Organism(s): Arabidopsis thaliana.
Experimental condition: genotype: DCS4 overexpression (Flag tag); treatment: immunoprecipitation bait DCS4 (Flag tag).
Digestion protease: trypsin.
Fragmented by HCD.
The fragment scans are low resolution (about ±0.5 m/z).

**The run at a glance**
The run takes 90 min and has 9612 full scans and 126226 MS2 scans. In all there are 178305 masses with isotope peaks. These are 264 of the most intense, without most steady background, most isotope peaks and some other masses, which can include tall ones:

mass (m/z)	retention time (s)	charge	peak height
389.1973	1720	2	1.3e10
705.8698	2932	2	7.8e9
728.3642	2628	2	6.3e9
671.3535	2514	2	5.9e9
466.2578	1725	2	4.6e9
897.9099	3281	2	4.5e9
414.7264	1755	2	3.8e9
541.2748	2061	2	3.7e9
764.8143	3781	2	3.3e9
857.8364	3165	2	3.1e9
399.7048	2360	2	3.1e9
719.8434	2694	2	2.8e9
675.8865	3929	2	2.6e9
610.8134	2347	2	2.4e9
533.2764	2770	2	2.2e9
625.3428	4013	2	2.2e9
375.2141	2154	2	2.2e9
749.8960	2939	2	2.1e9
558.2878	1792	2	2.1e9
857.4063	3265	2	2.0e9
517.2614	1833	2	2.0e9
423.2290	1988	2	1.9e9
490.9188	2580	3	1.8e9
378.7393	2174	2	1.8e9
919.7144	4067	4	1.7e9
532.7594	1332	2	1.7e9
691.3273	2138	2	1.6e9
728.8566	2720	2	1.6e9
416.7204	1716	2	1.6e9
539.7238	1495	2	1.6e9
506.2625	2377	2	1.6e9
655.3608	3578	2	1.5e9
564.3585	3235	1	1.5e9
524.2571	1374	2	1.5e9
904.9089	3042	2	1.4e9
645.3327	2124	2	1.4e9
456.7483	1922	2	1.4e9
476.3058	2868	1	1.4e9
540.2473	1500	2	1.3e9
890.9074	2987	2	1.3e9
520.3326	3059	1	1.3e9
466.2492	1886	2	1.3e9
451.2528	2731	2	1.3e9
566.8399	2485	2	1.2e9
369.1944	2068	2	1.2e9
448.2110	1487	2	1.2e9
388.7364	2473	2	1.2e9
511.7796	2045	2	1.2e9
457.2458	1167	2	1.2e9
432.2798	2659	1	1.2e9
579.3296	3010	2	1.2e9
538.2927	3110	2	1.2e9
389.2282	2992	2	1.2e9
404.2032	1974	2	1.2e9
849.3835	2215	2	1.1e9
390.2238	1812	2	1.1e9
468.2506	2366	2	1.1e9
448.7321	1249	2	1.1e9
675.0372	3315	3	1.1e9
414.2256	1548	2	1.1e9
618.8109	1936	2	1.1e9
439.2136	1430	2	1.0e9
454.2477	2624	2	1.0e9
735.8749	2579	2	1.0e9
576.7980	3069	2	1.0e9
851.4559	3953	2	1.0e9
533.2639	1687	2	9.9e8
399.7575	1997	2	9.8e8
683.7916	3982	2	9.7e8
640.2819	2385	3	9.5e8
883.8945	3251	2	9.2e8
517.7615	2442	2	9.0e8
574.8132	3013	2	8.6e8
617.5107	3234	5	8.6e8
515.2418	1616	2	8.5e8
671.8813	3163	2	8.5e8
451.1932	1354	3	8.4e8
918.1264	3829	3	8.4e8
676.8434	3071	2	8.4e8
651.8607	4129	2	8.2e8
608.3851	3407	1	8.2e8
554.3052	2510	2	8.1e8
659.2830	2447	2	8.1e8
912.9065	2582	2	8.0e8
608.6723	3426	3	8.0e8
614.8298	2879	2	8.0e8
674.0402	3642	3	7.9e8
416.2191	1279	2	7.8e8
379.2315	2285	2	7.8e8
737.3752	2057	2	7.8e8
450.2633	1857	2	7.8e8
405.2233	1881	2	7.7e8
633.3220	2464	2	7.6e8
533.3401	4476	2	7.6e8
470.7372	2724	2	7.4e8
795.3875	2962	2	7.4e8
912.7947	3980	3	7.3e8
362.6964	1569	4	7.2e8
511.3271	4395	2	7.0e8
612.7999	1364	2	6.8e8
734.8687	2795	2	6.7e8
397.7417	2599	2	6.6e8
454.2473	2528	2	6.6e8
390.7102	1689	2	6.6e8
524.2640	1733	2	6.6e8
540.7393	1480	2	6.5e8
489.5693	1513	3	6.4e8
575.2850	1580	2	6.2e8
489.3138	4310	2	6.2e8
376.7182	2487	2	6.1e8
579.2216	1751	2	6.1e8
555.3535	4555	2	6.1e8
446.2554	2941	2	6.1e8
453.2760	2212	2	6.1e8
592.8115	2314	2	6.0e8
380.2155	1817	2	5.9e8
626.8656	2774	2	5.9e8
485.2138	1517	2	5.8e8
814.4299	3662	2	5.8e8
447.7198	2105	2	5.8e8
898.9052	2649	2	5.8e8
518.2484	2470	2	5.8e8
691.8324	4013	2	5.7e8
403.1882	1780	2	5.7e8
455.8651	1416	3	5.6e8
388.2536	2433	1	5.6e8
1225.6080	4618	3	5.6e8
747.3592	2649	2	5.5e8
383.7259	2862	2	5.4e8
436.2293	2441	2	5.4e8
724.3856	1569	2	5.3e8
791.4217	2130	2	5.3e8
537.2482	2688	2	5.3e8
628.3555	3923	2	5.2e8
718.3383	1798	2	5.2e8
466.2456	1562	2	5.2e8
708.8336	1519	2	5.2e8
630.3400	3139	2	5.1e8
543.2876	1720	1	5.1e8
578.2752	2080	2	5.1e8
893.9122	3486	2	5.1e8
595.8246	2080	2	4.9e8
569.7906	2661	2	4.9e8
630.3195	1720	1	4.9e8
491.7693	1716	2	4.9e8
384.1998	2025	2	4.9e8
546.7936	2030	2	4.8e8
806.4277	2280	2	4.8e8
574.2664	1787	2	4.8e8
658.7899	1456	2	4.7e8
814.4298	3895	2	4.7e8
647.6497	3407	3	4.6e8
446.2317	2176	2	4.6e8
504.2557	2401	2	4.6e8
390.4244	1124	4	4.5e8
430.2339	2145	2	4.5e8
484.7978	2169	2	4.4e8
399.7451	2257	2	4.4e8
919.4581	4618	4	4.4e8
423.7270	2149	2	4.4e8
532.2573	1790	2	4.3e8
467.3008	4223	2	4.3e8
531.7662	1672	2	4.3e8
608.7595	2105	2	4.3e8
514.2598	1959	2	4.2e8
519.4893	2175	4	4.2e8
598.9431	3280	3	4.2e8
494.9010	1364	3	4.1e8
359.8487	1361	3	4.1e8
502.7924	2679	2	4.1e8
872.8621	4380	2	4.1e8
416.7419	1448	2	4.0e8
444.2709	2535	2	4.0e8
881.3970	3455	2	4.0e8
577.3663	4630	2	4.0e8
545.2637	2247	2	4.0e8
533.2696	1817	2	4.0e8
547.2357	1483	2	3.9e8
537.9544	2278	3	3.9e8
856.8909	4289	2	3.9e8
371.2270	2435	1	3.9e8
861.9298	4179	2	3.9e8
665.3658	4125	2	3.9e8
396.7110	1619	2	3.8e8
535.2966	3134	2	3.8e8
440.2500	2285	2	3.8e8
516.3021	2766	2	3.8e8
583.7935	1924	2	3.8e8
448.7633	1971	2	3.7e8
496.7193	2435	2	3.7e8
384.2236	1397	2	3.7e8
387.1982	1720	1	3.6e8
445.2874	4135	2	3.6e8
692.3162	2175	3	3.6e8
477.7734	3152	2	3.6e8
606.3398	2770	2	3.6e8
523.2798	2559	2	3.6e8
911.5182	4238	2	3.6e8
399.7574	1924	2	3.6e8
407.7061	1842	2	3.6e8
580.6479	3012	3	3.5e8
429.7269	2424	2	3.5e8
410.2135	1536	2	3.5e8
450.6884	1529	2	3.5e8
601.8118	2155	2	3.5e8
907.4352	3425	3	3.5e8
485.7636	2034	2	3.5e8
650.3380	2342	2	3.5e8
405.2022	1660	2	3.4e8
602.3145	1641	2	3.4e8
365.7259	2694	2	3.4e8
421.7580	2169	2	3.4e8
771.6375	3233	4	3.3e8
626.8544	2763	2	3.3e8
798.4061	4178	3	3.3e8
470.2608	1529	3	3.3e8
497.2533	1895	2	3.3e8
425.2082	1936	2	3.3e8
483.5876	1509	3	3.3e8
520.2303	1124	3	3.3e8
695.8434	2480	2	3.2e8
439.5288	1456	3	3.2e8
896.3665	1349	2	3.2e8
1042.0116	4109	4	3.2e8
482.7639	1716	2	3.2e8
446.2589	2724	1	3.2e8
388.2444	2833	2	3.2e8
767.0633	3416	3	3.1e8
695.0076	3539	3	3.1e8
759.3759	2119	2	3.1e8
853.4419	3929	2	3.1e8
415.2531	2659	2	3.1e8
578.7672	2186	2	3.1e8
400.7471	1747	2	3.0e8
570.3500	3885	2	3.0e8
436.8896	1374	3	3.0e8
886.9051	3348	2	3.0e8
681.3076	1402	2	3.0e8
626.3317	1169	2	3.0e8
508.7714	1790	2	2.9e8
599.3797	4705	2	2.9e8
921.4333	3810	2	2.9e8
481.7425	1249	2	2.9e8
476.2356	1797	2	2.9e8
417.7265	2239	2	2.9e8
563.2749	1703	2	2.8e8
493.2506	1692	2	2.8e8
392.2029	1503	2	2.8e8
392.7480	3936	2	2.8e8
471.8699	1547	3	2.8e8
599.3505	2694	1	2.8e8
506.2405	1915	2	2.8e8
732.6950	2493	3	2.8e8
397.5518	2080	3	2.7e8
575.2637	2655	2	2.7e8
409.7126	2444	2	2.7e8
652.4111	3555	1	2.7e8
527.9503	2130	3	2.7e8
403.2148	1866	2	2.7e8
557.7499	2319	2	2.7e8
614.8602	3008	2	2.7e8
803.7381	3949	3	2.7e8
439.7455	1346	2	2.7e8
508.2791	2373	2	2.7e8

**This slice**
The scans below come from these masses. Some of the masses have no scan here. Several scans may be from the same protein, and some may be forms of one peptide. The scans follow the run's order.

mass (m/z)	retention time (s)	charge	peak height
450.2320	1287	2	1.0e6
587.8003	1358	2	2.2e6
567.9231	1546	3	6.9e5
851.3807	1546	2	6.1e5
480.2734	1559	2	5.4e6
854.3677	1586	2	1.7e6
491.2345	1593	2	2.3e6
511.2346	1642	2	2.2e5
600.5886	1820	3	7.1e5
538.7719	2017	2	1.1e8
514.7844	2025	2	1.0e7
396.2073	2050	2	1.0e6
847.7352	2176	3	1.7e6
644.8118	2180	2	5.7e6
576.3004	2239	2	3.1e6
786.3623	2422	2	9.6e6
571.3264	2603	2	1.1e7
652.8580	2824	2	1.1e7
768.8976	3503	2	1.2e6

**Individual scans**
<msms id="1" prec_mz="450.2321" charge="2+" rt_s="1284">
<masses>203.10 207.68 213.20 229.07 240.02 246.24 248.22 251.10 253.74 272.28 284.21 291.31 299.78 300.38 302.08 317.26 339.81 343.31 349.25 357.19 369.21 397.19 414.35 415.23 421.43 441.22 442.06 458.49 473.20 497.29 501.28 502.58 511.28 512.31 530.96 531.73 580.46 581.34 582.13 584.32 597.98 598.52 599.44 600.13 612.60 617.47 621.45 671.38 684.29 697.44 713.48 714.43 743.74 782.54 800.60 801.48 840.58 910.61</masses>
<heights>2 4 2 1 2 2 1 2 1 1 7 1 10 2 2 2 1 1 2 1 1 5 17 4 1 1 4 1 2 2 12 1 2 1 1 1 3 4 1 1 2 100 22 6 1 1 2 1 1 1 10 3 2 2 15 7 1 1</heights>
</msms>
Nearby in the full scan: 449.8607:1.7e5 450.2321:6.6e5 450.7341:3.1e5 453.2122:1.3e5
Possible sequences:
* VSDPSPAAR, probability 0.99
Source protein: Vacuolar-sorting protein BRO1 (BRO1, F4HXZ1)
Annotated peaks: y6 598.52, y6 iso1 599.44, y4 414.35, y8 800.60, y5 501.28, y6²⁺ 299.78, y7 713.48, b3-H2O 284.21, y8 iso1 801.48, y4-NH3 397.19, y6-NH3 581.34, y4²⁺ 207.68, y4 iso1 415.23, y6-H2O 580.46, y7 iso1 714.43, b3 302.08, y8-H2O 782.54

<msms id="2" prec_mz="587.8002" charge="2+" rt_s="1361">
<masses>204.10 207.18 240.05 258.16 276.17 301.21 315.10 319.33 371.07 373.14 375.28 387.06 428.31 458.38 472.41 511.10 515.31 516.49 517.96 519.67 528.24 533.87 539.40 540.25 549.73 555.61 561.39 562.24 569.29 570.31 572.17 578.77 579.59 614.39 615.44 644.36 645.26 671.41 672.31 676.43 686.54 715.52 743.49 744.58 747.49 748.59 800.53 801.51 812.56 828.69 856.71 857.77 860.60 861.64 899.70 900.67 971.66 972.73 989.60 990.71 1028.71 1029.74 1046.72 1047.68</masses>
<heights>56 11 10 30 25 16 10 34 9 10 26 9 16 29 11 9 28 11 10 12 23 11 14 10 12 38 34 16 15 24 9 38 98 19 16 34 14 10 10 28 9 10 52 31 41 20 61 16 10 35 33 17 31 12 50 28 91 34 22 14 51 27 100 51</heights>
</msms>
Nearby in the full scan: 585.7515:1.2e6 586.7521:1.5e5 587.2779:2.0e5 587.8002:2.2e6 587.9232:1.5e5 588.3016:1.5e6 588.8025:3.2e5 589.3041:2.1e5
Possible sequences:
* KGELADGEVEK, probability 0.99
Source protein: Brefeldin A-inhibited guanine nucleotide-exchange protein 3 (BIG3, Q9LPC5)
Annotated peaks: y10 1046.72, b8 800.53, y10 iso1 1047.68, b10 1028.71, b9 899.70, y7 747.49, p-H2O²⁺ 578.77, y5 561.39, y8 860.60, b9 iso1 900.67, y6 676.43, b10 iso1 1029.74, y3 375.28, y2 276.17, y9 989.60, y7 iso1 748.59, b6 614.39, y5 iso1 562.24, b8 iso1 801.51, b4 428.31, y9 iso1 990.71, y8 iso1 861.64, b7 671.41

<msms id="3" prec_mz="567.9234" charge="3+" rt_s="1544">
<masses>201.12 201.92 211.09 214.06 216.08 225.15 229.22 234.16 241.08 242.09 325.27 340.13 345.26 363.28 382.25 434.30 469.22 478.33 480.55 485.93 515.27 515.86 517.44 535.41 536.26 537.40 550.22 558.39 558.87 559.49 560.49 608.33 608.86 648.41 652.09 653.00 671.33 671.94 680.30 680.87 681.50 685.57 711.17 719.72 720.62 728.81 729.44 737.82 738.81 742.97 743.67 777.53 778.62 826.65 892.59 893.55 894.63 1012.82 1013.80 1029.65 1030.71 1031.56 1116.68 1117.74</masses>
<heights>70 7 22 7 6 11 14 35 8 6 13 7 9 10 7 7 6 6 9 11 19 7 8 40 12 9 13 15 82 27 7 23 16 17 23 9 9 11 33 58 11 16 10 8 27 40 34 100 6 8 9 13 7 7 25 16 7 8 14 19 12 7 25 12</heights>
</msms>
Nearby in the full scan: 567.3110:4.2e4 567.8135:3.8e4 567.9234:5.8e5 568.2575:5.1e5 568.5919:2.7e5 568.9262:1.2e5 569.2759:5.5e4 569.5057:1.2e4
Possible sequences:
* EVNGSVSHDEIGDESK, probability 0.99
Source protein: hypothetical protein (AT9943_LOCUS2835, A0A7G2DXR5)
Annotated peaks: y14²⁺ 737.82, y10²⁺ 558.87, y5 535.41, y2 234.16, y13²⁺ 680.30, y10 1116.68, y8 892.59, y12²⁺ 652.09, y11²⁺ 608.33, y9²⁺ 515.27, y9 1029.65, y6 648.41, y8 iso1 893.55, a6 558.39, b2 229.22, y7 777.53, b3-H2O 325.27, y10 iso1 1117.74, y9 iso1 1030.71, y5 iso1 536.26, y3 363.28, b4-H2O 382.25, y4 478.33

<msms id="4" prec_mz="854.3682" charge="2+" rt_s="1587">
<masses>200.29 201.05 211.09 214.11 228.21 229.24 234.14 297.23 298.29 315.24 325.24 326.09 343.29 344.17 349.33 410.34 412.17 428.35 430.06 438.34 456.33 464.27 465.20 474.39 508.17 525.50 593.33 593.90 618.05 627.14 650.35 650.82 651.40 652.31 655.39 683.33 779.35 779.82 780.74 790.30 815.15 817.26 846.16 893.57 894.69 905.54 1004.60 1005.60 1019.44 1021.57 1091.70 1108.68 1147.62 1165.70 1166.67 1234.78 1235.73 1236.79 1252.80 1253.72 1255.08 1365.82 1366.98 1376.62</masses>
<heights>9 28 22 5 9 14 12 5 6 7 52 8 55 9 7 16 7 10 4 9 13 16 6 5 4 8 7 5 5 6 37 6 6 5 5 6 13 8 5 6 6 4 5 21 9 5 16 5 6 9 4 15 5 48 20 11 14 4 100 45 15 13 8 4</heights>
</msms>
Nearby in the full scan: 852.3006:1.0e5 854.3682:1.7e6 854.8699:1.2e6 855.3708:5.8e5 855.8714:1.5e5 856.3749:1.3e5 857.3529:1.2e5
Possible sequences:
* EVNISGSQNEGEDDSK, probability 0.99
Source protein: hypothetical protein (AT9943_LOCUS2835, A0A7G2DXR5)
Annotated peaks: y12 1252.80, b3 343.29, b3-H2O 325.24, y11 1165.70, y12 iso1 1253.72, y6 650.35, a2 201.05, b2-H2O 211.09, y8 893.57, y11 iso1 1166.67, y4 464.27, y9-NH3 1004.60, y10 1108.68, b2 229.24, y12-NH3 1235.73, y13 1365.82, y7 779.35, b4 456.33, y2 234.14, a4 428.35, y9 1021.57, y8 iso1 894.69, b4-H2O 438.34, b5-H2O 525.50, y13 iso1 1366.98, a3 315.24, y3 349.33, y5 593.33, y12²⁺ 627.14, y4 iso1 465.20, y13²⁺ 683.33, y11-H2O 1147.62, y9-NH3 iso1 1005.60, y12-NH3 iso1 1236.79

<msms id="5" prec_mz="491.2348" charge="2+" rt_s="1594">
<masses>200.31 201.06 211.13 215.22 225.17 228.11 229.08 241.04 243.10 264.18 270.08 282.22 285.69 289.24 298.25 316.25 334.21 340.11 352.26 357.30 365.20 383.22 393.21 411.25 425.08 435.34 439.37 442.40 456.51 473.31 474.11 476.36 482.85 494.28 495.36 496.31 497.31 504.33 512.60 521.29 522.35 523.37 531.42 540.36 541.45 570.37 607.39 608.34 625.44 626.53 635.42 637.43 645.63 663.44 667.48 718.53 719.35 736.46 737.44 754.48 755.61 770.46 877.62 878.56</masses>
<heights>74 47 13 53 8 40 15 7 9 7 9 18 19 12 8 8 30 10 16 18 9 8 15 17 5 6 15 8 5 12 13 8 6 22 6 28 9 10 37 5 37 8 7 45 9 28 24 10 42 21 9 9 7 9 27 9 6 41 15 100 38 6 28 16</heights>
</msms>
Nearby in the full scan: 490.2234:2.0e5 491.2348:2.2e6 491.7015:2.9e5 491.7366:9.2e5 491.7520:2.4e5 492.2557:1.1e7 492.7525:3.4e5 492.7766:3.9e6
Possible sequences:
* NLEEGSHPV, probability 0.99
Source protein: Brefeldin A-inhibited guanine nucleotide-exchange protein 3 (BIG3, Q9LPC5)
Annotated peaks: y7 754.48, a2 200.31, y2 215.22, y6 625.44, b2 228.11, y7 iso1 755.61, y3-H2O 334.21, y5 496.31, y6-H2O 607.39, y6 iso1 626.53, b3 357.30, y3 352.26, y4 439.37, b2-NH3 211.13, y6-H2O iso1 608.34, b3-NH3 340.11, y5 iso1 497.31

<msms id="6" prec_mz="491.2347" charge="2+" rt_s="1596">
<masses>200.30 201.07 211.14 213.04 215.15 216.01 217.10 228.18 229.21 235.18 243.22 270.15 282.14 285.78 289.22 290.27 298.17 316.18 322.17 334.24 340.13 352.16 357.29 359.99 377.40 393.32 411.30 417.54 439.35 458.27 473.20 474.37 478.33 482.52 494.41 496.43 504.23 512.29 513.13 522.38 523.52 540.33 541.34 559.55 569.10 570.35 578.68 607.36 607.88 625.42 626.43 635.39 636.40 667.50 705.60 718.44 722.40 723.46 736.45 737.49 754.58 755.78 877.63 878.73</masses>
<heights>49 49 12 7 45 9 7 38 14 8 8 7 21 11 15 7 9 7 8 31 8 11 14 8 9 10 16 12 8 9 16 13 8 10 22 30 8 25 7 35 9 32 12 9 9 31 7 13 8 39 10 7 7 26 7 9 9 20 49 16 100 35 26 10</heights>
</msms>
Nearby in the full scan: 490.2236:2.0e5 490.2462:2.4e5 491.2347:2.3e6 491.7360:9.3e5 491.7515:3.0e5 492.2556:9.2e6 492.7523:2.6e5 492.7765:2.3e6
The same precursor as scan 5 and at about the same time. Shared peaks include scan 5's b2, b3, y2, y3, y4, y5, y6 and y7.
Possible sequences:
* NLEEGSHPV, probability 0.99
Source protein: Brefeldin A-inhibited guanine nucleotide-exchange protein 3 (BIG3, Q9LPC5)
Annotated peaks: y7 754.58, a2 200.30, y2 215.15, y6 625.42, b2 228.18, y7 iso1 755.78, y3-H2O 334.24, y5 496.43, b3 357.29, y6-H2O 607.36, b2-NH3 211.14, y3 352.16, p-H2O²⁺ 482.52, y6 iso1 626.43, y4 439.35, b3-NH3 340.13, y5-H2O 478.33

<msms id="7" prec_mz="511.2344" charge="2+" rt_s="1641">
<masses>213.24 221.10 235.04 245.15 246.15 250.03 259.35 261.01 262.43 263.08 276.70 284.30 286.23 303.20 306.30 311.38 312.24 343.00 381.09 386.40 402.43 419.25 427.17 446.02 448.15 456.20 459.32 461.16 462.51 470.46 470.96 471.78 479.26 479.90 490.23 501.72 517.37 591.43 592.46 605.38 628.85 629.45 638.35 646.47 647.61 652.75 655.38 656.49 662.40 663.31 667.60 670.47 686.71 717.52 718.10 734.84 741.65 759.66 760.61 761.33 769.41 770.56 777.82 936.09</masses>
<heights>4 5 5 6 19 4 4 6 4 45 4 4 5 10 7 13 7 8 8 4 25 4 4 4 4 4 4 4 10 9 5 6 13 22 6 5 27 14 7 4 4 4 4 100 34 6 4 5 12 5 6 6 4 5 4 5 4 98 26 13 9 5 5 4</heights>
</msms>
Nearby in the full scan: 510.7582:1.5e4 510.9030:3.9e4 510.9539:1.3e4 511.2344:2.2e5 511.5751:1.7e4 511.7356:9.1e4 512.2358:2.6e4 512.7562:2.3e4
Possible sequences:
* DM[Oxidation]IEDVQR, probability 0.98
Source protein: Vacuolar-sorting protein BRO1 (BRO1, F4HXZ1)
Annotated peaks: y5 646.47, y6 759.66, b2 263.08, y5 iso1 647.61, y4 517.37, y6 iso1 760.61, y3 402.43, b2-NH3 246.15, y2 303.20, b2-H2O 245.15, y2-NH3 286.23, y5-NH3 629.45

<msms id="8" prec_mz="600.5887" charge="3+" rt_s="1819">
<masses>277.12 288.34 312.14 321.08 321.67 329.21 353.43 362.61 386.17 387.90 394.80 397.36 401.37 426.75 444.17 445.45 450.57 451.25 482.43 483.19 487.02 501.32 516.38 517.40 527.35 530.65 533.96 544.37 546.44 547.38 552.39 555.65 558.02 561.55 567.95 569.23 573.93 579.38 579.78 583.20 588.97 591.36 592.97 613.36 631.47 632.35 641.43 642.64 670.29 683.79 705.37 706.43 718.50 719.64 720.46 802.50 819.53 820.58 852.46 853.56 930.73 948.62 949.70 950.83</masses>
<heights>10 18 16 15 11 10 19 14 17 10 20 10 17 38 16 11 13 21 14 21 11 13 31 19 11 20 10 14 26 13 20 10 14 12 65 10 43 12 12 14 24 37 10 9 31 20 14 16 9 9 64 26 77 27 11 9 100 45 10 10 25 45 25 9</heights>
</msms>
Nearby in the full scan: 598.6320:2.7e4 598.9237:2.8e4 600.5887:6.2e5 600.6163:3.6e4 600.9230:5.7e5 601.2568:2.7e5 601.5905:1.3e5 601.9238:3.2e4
Possible sequences:
* RGDDM[Oxidation]NM[Oxidation]ETSDDLIR, probability 0.99
Source protein: Brefeldin A-inhibited guanine nucleotide-exchange protein 3 (BIG3, Q9LPC5)
Annotated peaks: y7 819.53, y6 718.50, b6 705.37, y8 948.62, y7 iso1 820.58, b7²⁺ 426.75, b5 591.36, y4 516.38, y5 631.47, y6 iso1 719.64, b6 iso1 706.43, y8 iso1 949.70, b6²⁺ 353.43, y2 288.34, y3 401.37, b3 329.21, b7 852.46

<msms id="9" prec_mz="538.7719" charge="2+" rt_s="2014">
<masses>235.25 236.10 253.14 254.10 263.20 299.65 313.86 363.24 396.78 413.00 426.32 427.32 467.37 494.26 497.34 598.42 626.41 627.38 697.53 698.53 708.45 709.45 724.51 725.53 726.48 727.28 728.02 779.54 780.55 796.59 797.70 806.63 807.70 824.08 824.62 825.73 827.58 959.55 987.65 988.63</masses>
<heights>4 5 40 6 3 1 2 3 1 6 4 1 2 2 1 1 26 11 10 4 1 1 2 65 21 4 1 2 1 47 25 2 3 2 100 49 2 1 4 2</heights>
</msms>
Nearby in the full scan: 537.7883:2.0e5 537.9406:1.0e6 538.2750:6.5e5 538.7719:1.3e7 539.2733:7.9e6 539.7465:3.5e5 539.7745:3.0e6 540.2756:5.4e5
Possible sequences:
* RPGDAEVVYA, probability 0.99
Source protein: UDP-glucose 4-epimerase 2 (UGE2, Q9T0A7) (or a close relative)
Annotated peaks: b8 824.62, b7 725.53, b8 iso1 825.73, y2 253.14, b6 626.41, b7 iso1 726.48, b6 iso1 627.38, a7 697.53, b8²⁺ 413.00, b4 426.32, y2-H2O 235.25, b9 987.65, b7²⁺ 363.24, b8-NH3 807.70, b6²⁺ 313.86, b9 iso1 988.63, b5 497.34, b4 iso1 427.32

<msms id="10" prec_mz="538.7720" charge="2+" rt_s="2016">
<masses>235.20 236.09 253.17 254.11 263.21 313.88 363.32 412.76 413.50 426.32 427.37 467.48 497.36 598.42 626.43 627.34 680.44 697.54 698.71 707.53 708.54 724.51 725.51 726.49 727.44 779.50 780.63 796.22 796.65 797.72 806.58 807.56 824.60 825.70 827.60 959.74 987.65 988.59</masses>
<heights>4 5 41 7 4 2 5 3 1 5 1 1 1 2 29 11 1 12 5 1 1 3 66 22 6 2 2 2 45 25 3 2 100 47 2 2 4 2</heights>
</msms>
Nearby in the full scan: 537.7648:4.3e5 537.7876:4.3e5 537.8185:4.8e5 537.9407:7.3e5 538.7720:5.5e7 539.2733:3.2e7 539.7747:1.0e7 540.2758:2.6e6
Same precursor as scan 9 and at about the same time. Recurring here: scan 9's b5, b6, b6²⁺, b7, b7²⁺, b8, b9 and y2.
Possible sequences:
* RPGDAEVVYA, probability 0.99
Source protein: UDP-glucose 4-epimerase 2 (UGE2, Q9T0A7) (or a close relative)
Annotated peaks: b8 824.60, b7 725.51, b8 iso1 825.70, y2 253.17, b6 626.43, b7 iso1 726.49, a7 697.54, b6 iso1 627.34, b4 426.32, b7²⁺ 363.32, y2-H2O 235.20, b9 987.65, b8-H2O 806.58, b9 iso1 988.59, b6²⁺ 313.88, b4 iso1 427.37, b5 497.36

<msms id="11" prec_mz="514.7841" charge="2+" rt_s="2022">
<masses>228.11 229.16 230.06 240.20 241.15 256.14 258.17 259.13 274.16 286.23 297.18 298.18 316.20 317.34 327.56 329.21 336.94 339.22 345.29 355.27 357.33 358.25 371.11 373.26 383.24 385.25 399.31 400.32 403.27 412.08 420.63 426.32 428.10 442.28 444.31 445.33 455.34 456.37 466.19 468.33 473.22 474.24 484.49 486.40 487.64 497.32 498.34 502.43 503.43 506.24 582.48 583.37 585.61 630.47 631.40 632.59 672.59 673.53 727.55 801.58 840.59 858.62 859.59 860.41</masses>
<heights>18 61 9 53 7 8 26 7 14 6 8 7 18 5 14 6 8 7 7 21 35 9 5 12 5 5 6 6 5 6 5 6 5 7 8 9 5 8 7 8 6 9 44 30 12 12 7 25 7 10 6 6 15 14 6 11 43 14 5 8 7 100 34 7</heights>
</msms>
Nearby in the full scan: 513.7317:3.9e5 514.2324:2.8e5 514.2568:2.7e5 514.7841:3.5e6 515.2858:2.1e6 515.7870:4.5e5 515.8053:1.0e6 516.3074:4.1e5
Possible sequences:
* AVGESVEKPL, probability 0.99
Source protein: UDP-glucose 4-epimerase 2 (UGE2, Q9T0A7) (or a close relative)
Annotated peaks: y8 858.62, y2 229.16, y6 672.59, b4 or y3 357.33, y8 iso1 859.59, y4 486.40, b3 228.11, y5 585.61, y6 iso1 673.53, p-H2O²⁺ 506.24, b5 444.31, y7 801.58, y4-H2O 468.33, y8-H2O 840.59, b5-H2O 426.32

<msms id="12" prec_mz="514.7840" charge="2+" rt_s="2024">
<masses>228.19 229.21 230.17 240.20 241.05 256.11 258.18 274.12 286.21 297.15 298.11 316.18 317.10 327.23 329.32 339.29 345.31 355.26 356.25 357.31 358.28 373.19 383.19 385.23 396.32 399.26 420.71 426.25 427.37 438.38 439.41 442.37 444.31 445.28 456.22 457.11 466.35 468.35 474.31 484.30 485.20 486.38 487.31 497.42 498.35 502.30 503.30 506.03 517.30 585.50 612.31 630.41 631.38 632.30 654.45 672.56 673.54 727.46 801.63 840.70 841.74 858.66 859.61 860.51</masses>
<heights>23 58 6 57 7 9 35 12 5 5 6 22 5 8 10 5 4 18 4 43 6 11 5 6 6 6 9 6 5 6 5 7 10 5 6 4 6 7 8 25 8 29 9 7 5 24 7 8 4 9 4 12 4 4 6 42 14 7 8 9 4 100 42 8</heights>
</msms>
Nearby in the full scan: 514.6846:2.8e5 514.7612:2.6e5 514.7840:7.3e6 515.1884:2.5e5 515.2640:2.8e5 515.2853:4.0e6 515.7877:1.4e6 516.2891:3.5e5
The same precursor as scan 11 and at about the same time. The peaks in common include scan 11's b3, b5, y2, y4, y5, y6, y7 and y8.
Possible sequences:
* AVGESVEKPL, probability 0.99
Source protein: UDP-glucose 4-epimerase 2 (UGE2, Q9T0A7) (or a close relative)
Annotated peaks: y8 858.66, y2 229.21, y3 or b4 357.31, y6 672.56, y8 iso1 859.61, y4 486.38, b3 228.19, y6 iso1 673.54, b5 444.31, a4 329.32, y4 iso1 487.31, y5 585.50, p-H2O²⁺ 506.03, y7 801.63, y4-H2O 468.35, b5-H2O 426.25

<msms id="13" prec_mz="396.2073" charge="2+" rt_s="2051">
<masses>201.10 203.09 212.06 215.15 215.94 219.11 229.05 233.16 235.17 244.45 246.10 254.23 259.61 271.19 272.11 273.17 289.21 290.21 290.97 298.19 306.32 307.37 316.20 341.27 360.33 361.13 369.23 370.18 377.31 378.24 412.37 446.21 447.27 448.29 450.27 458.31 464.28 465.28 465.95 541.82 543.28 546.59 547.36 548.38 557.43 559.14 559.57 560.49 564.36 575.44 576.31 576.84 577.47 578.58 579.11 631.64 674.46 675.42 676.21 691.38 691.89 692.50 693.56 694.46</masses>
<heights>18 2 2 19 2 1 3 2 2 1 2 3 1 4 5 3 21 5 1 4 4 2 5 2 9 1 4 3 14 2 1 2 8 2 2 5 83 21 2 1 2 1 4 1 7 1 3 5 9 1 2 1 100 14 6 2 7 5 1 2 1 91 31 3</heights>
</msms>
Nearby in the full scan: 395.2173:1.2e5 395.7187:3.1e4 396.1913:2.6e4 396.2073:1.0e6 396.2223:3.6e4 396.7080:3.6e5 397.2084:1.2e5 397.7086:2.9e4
Possible sequences:
* VDISAMR, probability 0.99
Source protein: Pyridoxine/pyridoxamine 5'-phosphate oxidase 1, chloroplastic (PPOX1, Q9LTX3)
Annotated peaks: y5 577.47, y6 692.50, y4 464.28, y6 iso1 693.56, y2-NH3 or y5²⁺ 289.21, y4 iso1 465.28, b2 215.15, y5 iso1 578.58, y3 377.31, y3-NH3 360.33, y4-NH3 447.27, y6-H2O 674.46, y5-NH3 560.49, y2 306.32, y4-NH3 iso1 448.29, y3 iso1 378.24

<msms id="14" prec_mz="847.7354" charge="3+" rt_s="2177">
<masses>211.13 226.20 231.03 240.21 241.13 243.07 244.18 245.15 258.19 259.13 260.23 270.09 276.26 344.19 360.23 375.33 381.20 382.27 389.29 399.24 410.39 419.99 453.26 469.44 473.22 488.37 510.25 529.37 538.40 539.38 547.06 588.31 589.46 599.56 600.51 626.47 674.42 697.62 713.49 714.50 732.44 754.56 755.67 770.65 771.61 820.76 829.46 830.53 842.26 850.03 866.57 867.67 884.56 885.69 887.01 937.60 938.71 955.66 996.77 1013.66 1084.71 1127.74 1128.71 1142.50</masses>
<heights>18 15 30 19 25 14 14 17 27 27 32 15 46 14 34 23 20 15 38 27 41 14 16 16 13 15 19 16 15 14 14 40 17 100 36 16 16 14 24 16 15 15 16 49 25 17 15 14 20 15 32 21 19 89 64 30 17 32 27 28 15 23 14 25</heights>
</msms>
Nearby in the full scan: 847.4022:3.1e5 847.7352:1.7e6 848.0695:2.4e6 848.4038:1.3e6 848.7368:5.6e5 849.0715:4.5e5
Possible sequences:
* EEGTEKPIAQSDENQDGNPLIEK, probability 0.99
Source protein: hypothetical protein (AT9943_LOCUS2835, A0A7G2DXR5)
Annotated peaks: y5 599.56, y8 885.69, y7 770.65, y2 276.26, y3 389.29, y5 iso1 600.51, b8-H2O 866.57, b9 955.66, b9-H2O 937.60, y9 1013.66, b4-H2O 399.24, y21²⁺ 1142.50, b2-H2O 241.13, y6 713.49, y10 1127.74, b8-H2O iso1 867.67, b8 884.56, b9-H2O iso1 938.71, b6 674.42, b7-NH3 754.56, y10 iso1 1128.71

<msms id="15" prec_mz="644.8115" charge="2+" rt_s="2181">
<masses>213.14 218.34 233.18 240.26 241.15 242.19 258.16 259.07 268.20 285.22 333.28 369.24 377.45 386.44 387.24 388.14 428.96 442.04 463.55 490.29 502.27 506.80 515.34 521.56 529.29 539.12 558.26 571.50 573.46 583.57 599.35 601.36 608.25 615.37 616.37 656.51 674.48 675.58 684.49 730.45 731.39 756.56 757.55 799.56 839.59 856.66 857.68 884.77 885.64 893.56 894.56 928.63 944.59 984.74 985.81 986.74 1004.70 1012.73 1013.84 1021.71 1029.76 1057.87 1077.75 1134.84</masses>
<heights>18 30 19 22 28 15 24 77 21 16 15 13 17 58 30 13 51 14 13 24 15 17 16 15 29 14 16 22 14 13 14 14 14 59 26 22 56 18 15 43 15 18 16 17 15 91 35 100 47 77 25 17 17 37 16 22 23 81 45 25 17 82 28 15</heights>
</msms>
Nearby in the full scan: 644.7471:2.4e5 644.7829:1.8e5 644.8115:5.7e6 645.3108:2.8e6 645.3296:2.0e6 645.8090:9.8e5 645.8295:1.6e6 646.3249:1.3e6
Possible sequences:
* GPLQYDGPGADAK, probability 0.99
Source protein: Pyrophosphate--fructose 6-phosphate 1-phosphotransferase subunit alpha 1 (PFP-ALPHA1, Q9SYP2)
Annotated peaks: y9 893.56, y7 615.37, b6 674.48, y8 730.45, y2 218.34, y7 iso1 616.37, y9 iso1 894.56, y10 1021.71, b6-H2O 656.51, a3 240.26, b3 268.20, b6 iso1 675.58, y6 558.26, y11 1134.84, y3 333.28

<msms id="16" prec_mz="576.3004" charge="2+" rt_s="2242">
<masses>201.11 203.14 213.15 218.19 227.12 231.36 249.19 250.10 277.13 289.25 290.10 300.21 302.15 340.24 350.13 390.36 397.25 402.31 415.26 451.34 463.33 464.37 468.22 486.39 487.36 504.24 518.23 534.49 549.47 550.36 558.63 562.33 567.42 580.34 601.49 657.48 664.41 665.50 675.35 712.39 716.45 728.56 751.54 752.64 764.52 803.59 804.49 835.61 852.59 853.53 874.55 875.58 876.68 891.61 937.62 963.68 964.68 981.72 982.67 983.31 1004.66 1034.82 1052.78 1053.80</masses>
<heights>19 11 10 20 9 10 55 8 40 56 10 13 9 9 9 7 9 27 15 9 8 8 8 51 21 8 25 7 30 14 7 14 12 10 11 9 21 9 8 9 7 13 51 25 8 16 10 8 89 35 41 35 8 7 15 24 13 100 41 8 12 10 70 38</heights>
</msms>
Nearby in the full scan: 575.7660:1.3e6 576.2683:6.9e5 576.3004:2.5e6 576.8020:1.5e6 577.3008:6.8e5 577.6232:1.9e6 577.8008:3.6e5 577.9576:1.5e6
Possible sequences:
* VAETSDFIAAK, probability 0.99
Source protein: Probable choline kinase 1 (CK1, Q9M9H6)
Annotated peaks: y9 981.72, y8 852.59, y10 1052.78, y3 289.25, y7 751.54, y9 iso1 982.67, y10 iso1 1053.80, y8 iso1 853.53, y5 549.47, y4 402.31, y7 iso1 752.64, y9-H2O 963.68, y6 664.41, y2 218.19, y5 iso1 550.36, y9-H2O iso1 964.68, b3 300.21, p-H2O²⁺ 567.42, y6 iso1 665.50, y8-NH3 or a8 835.61

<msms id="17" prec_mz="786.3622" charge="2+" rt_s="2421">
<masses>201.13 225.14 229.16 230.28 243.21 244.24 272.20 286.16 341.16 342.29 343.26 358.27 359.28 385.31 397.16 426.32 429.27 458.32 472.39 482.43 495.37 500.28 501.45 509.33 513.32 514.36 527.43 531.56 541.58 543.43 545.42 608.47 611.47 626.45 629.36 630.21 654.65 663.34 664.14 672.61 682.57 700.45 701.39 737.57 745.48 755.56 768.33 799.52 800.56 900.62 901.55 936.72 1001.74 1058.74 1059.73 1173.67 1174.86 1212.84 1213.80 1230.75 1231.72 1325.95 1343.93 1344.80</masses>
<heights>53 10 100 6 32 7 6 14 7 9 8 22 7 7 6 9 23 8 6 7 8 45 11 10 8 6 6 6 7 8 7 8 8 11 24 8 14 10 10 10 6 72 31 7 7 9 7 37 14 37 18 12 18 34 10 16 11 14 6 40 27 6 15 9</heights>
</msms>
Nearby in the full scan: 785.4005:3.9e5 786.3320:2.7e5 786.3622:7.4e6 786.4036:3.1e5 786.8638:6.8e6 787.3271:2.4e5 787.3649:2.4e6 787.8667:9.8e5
Possible sequences:
* VELGDGTTVAEAADSH, probability 0.99
Source protein: Pyrophosphate--fructose 6-phosphate 1-phosphotransferase subunit alpha 1 (PFP-ALPHA1, Q9SYP2)
Annotated peaks: b2 229.16, y7 700.45, a2 201.13, y5 500.28, y13 1230.75, y9 900.62, y8 799.52, y11 1058.74, y2 243.21, y7 iso1 701.39, y13 iso1 1231.72, y6 629.36, y4 429.27, y3 358.27, y10 1001.74, y9 iso1 901.55, y12 1173.67, y14 1343.93, b7-H2O 654.65, y8 iso1 800.56, y5 iso1 501.45, y12 iso1 1174.86, y2-H2O 225.14, b7 or y14²⁺ 672.61, y11 iso1 1059.73, b8-H2O 755.56, b3 342.29, y14 iso1 1344.80, y6-H2O 611.47, a6 543.43, y6 iso1 630.21, y5-H2O 482.43, y3 iso1 359.28, y3-NH3 341.16, a8 745.48, y7-H2O 682.57

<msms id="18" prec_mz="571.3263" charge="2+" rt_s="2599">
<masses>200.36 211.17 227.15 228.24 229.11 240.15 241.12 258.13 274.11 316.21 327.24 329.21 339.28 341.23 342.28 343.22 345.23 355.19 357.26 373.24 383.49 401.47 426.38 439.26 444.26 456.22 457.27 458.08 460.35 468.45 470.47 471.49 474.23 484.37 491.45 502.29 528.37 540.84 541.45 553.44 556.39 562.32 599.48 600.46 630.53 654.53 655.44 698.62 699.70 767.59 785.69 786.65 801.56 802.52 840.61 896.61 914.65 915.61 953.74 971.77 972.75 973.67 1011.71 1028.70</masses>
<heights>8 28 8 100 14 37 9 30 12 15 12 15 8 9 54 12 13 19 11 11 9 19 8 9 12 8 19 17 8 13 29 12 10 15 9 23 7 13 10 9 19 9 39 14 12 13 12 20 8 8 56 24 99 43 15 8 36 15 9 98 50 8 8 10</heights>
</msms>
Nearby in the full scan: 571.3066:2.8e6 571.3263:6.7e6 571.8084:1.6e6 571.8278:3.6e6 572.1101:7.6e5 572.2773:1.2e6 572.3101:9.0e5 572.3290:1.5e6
Relative to scan 11, the neutral mass is about 113.08 Da heavier. The peaks in common include scan 11's b3 and b5. Moved by the same mass: that scan's y2 to 342.28 (y3 here), y4 to 599.48 (y5 here), y5 to 698.62 (y6 here), y6 to 785.69 (y7 here), y7 to 914.65 (y8 here).
Possible sequences:
* AVGESVEKPLL, probability 0.99
Source protein: UDP-glucose 4-epimerase 2 (UGE2, Q9T0A7) (or a close relative)
Annotated peaks: b3 228.24, y9 971.77, y7 785.69, y3 342.28, y9 iso1 972.75, y5 599.48, y8 914.65, y4 470.47, y7 iso1 786.65, y6 698.62, y8 iso1 915.61, a4 329.21, y5 iso1 600.46, b5 444.26, y4 iso1 471.49, b4 357.26, p-H2O²⁺ 562.32, b4-H2O 339.28, y8-H2O 896.61, b5-H2O 426.38, y7-H2O 767.59, y2-H2O 227.15, y6 iso1 699.70, a3 200.36

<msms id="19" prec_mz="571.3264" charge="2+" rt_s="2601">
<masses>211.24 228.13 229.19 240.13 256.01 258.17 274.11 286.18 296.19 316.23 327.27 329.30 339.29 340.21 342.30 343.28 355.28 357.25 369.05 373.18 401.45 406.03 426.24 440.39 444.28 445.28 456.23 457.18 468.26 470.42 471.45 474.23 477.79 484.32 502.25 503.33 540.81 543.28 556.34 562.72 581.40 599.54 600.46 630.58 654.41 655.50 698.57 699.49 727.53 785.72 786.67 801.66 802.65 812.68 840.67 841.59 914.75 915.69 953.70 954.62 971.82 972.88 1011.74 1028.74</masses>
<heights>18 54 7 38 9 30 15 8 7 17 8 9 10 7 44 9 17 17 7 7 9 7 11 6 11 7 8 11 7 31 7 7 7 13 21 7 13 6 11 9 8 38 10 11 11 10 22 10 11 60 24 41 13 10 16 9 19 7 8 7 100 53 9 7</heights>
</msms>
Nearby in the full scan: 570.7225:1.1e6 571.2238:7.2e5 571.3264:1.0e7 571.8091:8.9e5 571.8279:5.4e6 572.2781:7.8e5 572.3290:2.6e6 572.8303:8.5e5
The same precursor as scan 18 and at about the same time. Shared peaks include scan 18's b5, y3, y4, y5, y6, y7, y8 and y9.
Possible sequences:
* AVGESVEKPLL, probability 0.99
Source protein: UDP-glucose 4-epimerase 2 (UGE2, Q9T0A7) (or a close relative)
Annotated peaks: y9 971.82, y7 785.72, b3 228.13, y9 iso1 972.88, y3 342.30, y5 599.54, y4 470.42, y7 iso1 786.67, y6 698.57, y8 914.75, b4 357.25, b7-H2O 654.41, b5-H2O 426.24, b5 444.28, y6 iso1 699.49, y5 iso1 600.46, b4-H2O 339.29, p-H2O²⁺ 562.72, a4 329.30, y9-H2O 953.70, y5-H2O 581.40, y8 iso1 915.69, y4 iso1 471.45, b6 543.28

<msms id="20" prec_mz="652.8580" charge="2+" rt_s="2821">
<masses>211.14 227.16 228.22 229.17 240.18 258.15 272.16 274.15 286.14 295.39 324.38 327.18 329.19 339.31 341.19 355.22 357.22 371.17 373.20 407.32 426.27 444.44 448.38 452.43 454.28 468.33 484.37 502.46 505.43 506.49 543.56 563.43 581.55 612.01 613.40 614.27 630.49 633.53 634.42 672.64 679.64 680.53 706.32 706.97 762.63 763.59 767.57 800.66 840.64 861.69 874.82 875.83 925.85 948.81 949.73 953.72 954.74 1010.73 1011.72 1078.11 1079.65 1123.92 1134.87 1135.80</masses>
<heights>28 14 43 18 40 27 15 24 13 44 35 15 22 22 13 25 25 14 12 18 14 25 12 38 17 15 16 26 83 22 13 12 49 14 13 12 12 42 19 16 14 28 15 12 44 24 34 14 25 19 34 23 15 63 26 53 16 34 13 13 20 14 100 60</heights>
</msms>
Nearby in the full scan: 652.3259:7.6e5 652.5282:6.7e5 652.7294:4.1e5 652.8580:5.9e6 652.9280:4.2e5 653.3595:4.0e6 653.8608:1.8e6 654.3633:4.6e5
Compared with scan 19, the neutral mass is about 163.06 Da heavier. Shared peaks include scan 19's b3, b4, b5 and b6. Moved by the same mass: scan 19's y3 to 505.43 (y4 here), y4 to 633.53 (y5 here), y5 to 762.63 (y6 here), y6 to 861.69 (y7 here), y7 to 948.81 (y8 here).
Possible sequences:
* AVGESVEKPLLY, probability 0.99
Source protein: UDP-glucose 4-epimerase 2 (UGE2, Q9T0A7) (or a close relative)
Annotated peaks: y10 1134.87, y4 505.43, y8 948.81, y10 iso1 1135.80, y2 295.39, y6 762.63, b3 228.22, y5 633.53, b10 1010.73, y8 iso1 949.73, b5 444.44, b4 357.22, y6 iso1 763.59, y4 iso1 506.49, b4-H2O 339.31, y5 iso1 634.42, y7 861.69, b7 672.64, b5-H2O 426.27, b11 1123.92, b8 800.66, b6 543.56, b10 iso1 1011.72

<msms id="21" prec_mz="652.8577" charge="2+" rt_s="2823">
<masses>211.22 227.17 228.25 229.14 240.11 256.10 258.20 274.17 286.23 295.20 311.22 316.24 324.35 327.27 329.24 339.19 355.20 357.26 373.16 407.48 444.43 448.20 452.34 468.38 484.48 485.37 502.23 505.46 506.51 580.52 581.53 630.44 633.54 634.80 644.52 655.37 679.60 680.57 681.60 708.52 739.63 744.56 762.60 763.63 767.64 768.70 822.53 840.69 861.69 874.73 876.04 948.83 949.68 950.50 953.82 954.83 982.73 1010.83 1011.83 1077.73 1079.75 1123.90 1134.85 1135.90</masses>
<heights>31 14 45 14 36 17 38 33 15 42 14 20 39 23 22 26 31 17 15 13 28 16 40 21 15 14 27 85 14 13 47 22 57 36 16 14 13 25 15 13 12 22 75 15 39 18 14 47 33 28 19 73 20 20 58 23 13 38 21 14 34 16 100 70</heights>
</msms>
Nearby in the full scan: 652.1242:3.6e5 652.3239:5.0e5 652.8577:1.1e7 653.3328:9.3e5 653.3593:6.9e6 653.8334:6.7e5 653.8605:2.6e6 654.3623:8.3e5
Same precursor as scan 20 and at about the same time. Recurring here: scan 20's b11, y2, y4, y5, y6, y7, y8 and y10.
Possible sequences:
* AVGESVEKPLLY, probability 0.99
Source protein: UDP-glucose 4-epimerase 2 (UGE2, Q9T0A7) (or a close relative)
Annotated peaks: y10 1134.85, y4 505.46, y6 762.60, y8 948.83, y10 iso1 1135.90, y5 633.54, b3 228.25, y2 295.20, b10 1010.83, y7 861.69, b5 444.43, b4-H2O 339.19, a4 329.24, y6-H2O 744.56, b10 iso1 1011.83, y8 iso1 949.68, b4 357.26, b11 1123.90, y6 iso1 763.63, y4 iso1 506.51, y9 1077.73

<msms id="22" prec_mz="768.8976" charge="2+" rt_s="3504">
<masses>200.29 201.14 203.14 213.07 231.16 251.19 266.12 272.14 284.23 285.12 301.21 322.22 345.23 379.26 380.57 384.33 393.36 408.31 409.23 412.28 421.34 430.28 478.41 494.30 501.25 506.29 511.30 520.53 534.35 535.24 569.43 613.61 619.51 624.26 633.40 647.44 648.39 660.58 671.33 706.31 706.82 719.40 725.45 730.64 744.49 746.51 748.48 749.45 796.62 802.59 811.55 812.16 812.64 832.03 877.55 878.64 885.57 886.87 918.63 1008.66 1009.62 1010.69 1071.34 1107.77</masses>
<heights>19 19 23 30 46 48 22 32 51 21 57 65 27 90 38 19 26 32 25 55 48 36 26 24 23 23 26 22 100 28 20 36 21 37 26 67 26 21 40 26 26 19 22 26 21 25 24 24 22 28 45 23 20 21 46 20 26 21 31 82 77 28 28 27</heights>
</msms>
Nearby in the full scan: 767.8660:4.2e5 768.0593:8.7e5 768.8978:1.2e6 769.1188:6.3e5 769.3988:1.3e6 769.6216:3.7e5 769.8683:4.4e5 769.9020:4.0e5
Possible sequences:
* ETAQVPDAHIITEL, probability 0.85
Source protein: Pyrophosphate--fructose 6-phosphate 1-phosphotransferase subunit alpha 1 (PFP-ALPHA1, Q9SYP2)
Annotated peaks: y9 1008.66, b4-H2O 412.28, b3-H2O 284.23, b2 231.16, b4 430.28, b2-H2O 213.07, y10 1107.77, b5-H2O 511.30, a2 203.14, a5 501.25, y6 725.45, y7 796.62

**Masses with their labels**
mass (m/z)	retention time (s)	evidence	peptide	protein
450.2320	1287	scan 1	VSDPSPAAR	BRO1
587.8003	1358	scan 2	KGELADGEVEK	BIG3
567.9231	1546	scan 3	EVNGSVSHDEIGDESK	hypothetical protein (A0A7G2DXR5)
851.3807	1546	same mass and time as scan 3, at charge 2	EVNGSVSHDEIGDESK	hypothetical protein (A0A7G2DXR5)
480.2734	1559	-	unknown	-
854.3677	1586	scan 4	EVNISGSQNEGEDDSK	hypothetical protein (A0A7G2DXR5)
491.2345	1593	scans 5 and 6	NLEEGSHPV	BIG3
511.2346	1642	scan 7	DM[Oxidation]IEDVQR	BRO1
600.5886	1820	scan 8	RGDDM[Oxidation]NM[Oxidation]ETSDDLIR	BIG3
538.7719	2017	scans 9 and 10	RPGDAEVVYA	UGE2 (or a close relative)
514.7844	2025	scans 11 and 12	AVGESVEKPL	UGE2 (or a close relative)
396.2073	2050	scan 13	VDISAMR	PPOX1
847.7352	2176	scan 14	EEGTEKPIAQSDENQDGNPLIEK	hypothetical protein (A0A7G2DXR5)
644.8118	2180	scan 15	GPLQYDGPGADAK	PFP-ALPHA1
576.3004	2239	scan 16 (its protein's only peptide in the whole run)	VAETSDFIAAK	CK1 (rests on one peptide)
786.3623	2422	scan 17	VELGDGTTVAEAADSH	PFP-ALPHA1
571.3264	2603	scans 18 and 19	AVGESVEKPLL	UGE2 (or a close relative)
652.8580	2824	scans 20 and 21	AVGESVEKPLLY	UGE2 (or a close relative)
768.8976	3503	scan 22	ETAQVPDAHIITEL	PFP-ALPHA1

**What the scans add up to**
- Scans 1 and 7: 2 peptides of Vacuolar-sorting protein BRO1 (BRO1, F4HXZ1). These scans cover residues 60-68 and 713-720 of its 846 residues.
- Scans 2, 5, 6 and 8: 3 peptides of Brefeldin A-inhibited guanine nucleotide-exchange protein 3 (BIG3, Q9LPC5). These scans cover residues 314-324, 563-571 and 824-838 of its 1750 residues.
- Scans 3, 4 and 14: 3 peptides of hypothetical protein (AT9943_LOCUS2835, A0A7G2DXR5). These scans cover residues 83-105, 148-163 and 200-215 of its 797 residues.
- Scans 9, 10, 11, 12, 18, 19, 20 and 21: 4 peptides of UDP-glucose 4-epimerase 2 (UGE2, Q9T0A7). These scans cover residues 90-101 and 297-306 of its 350 residues. Each could also come from a close relative.
- Scans 15, 17 and 22: 3 peptides of Pyrophosphate--fructose 6-phosphate 1-phosphotransferase subunit alpha 1 (PFP-ALPHA1, Q9SYP2). These scans cover residues 36-51, 71-84 and 541-553 of its 614 residues.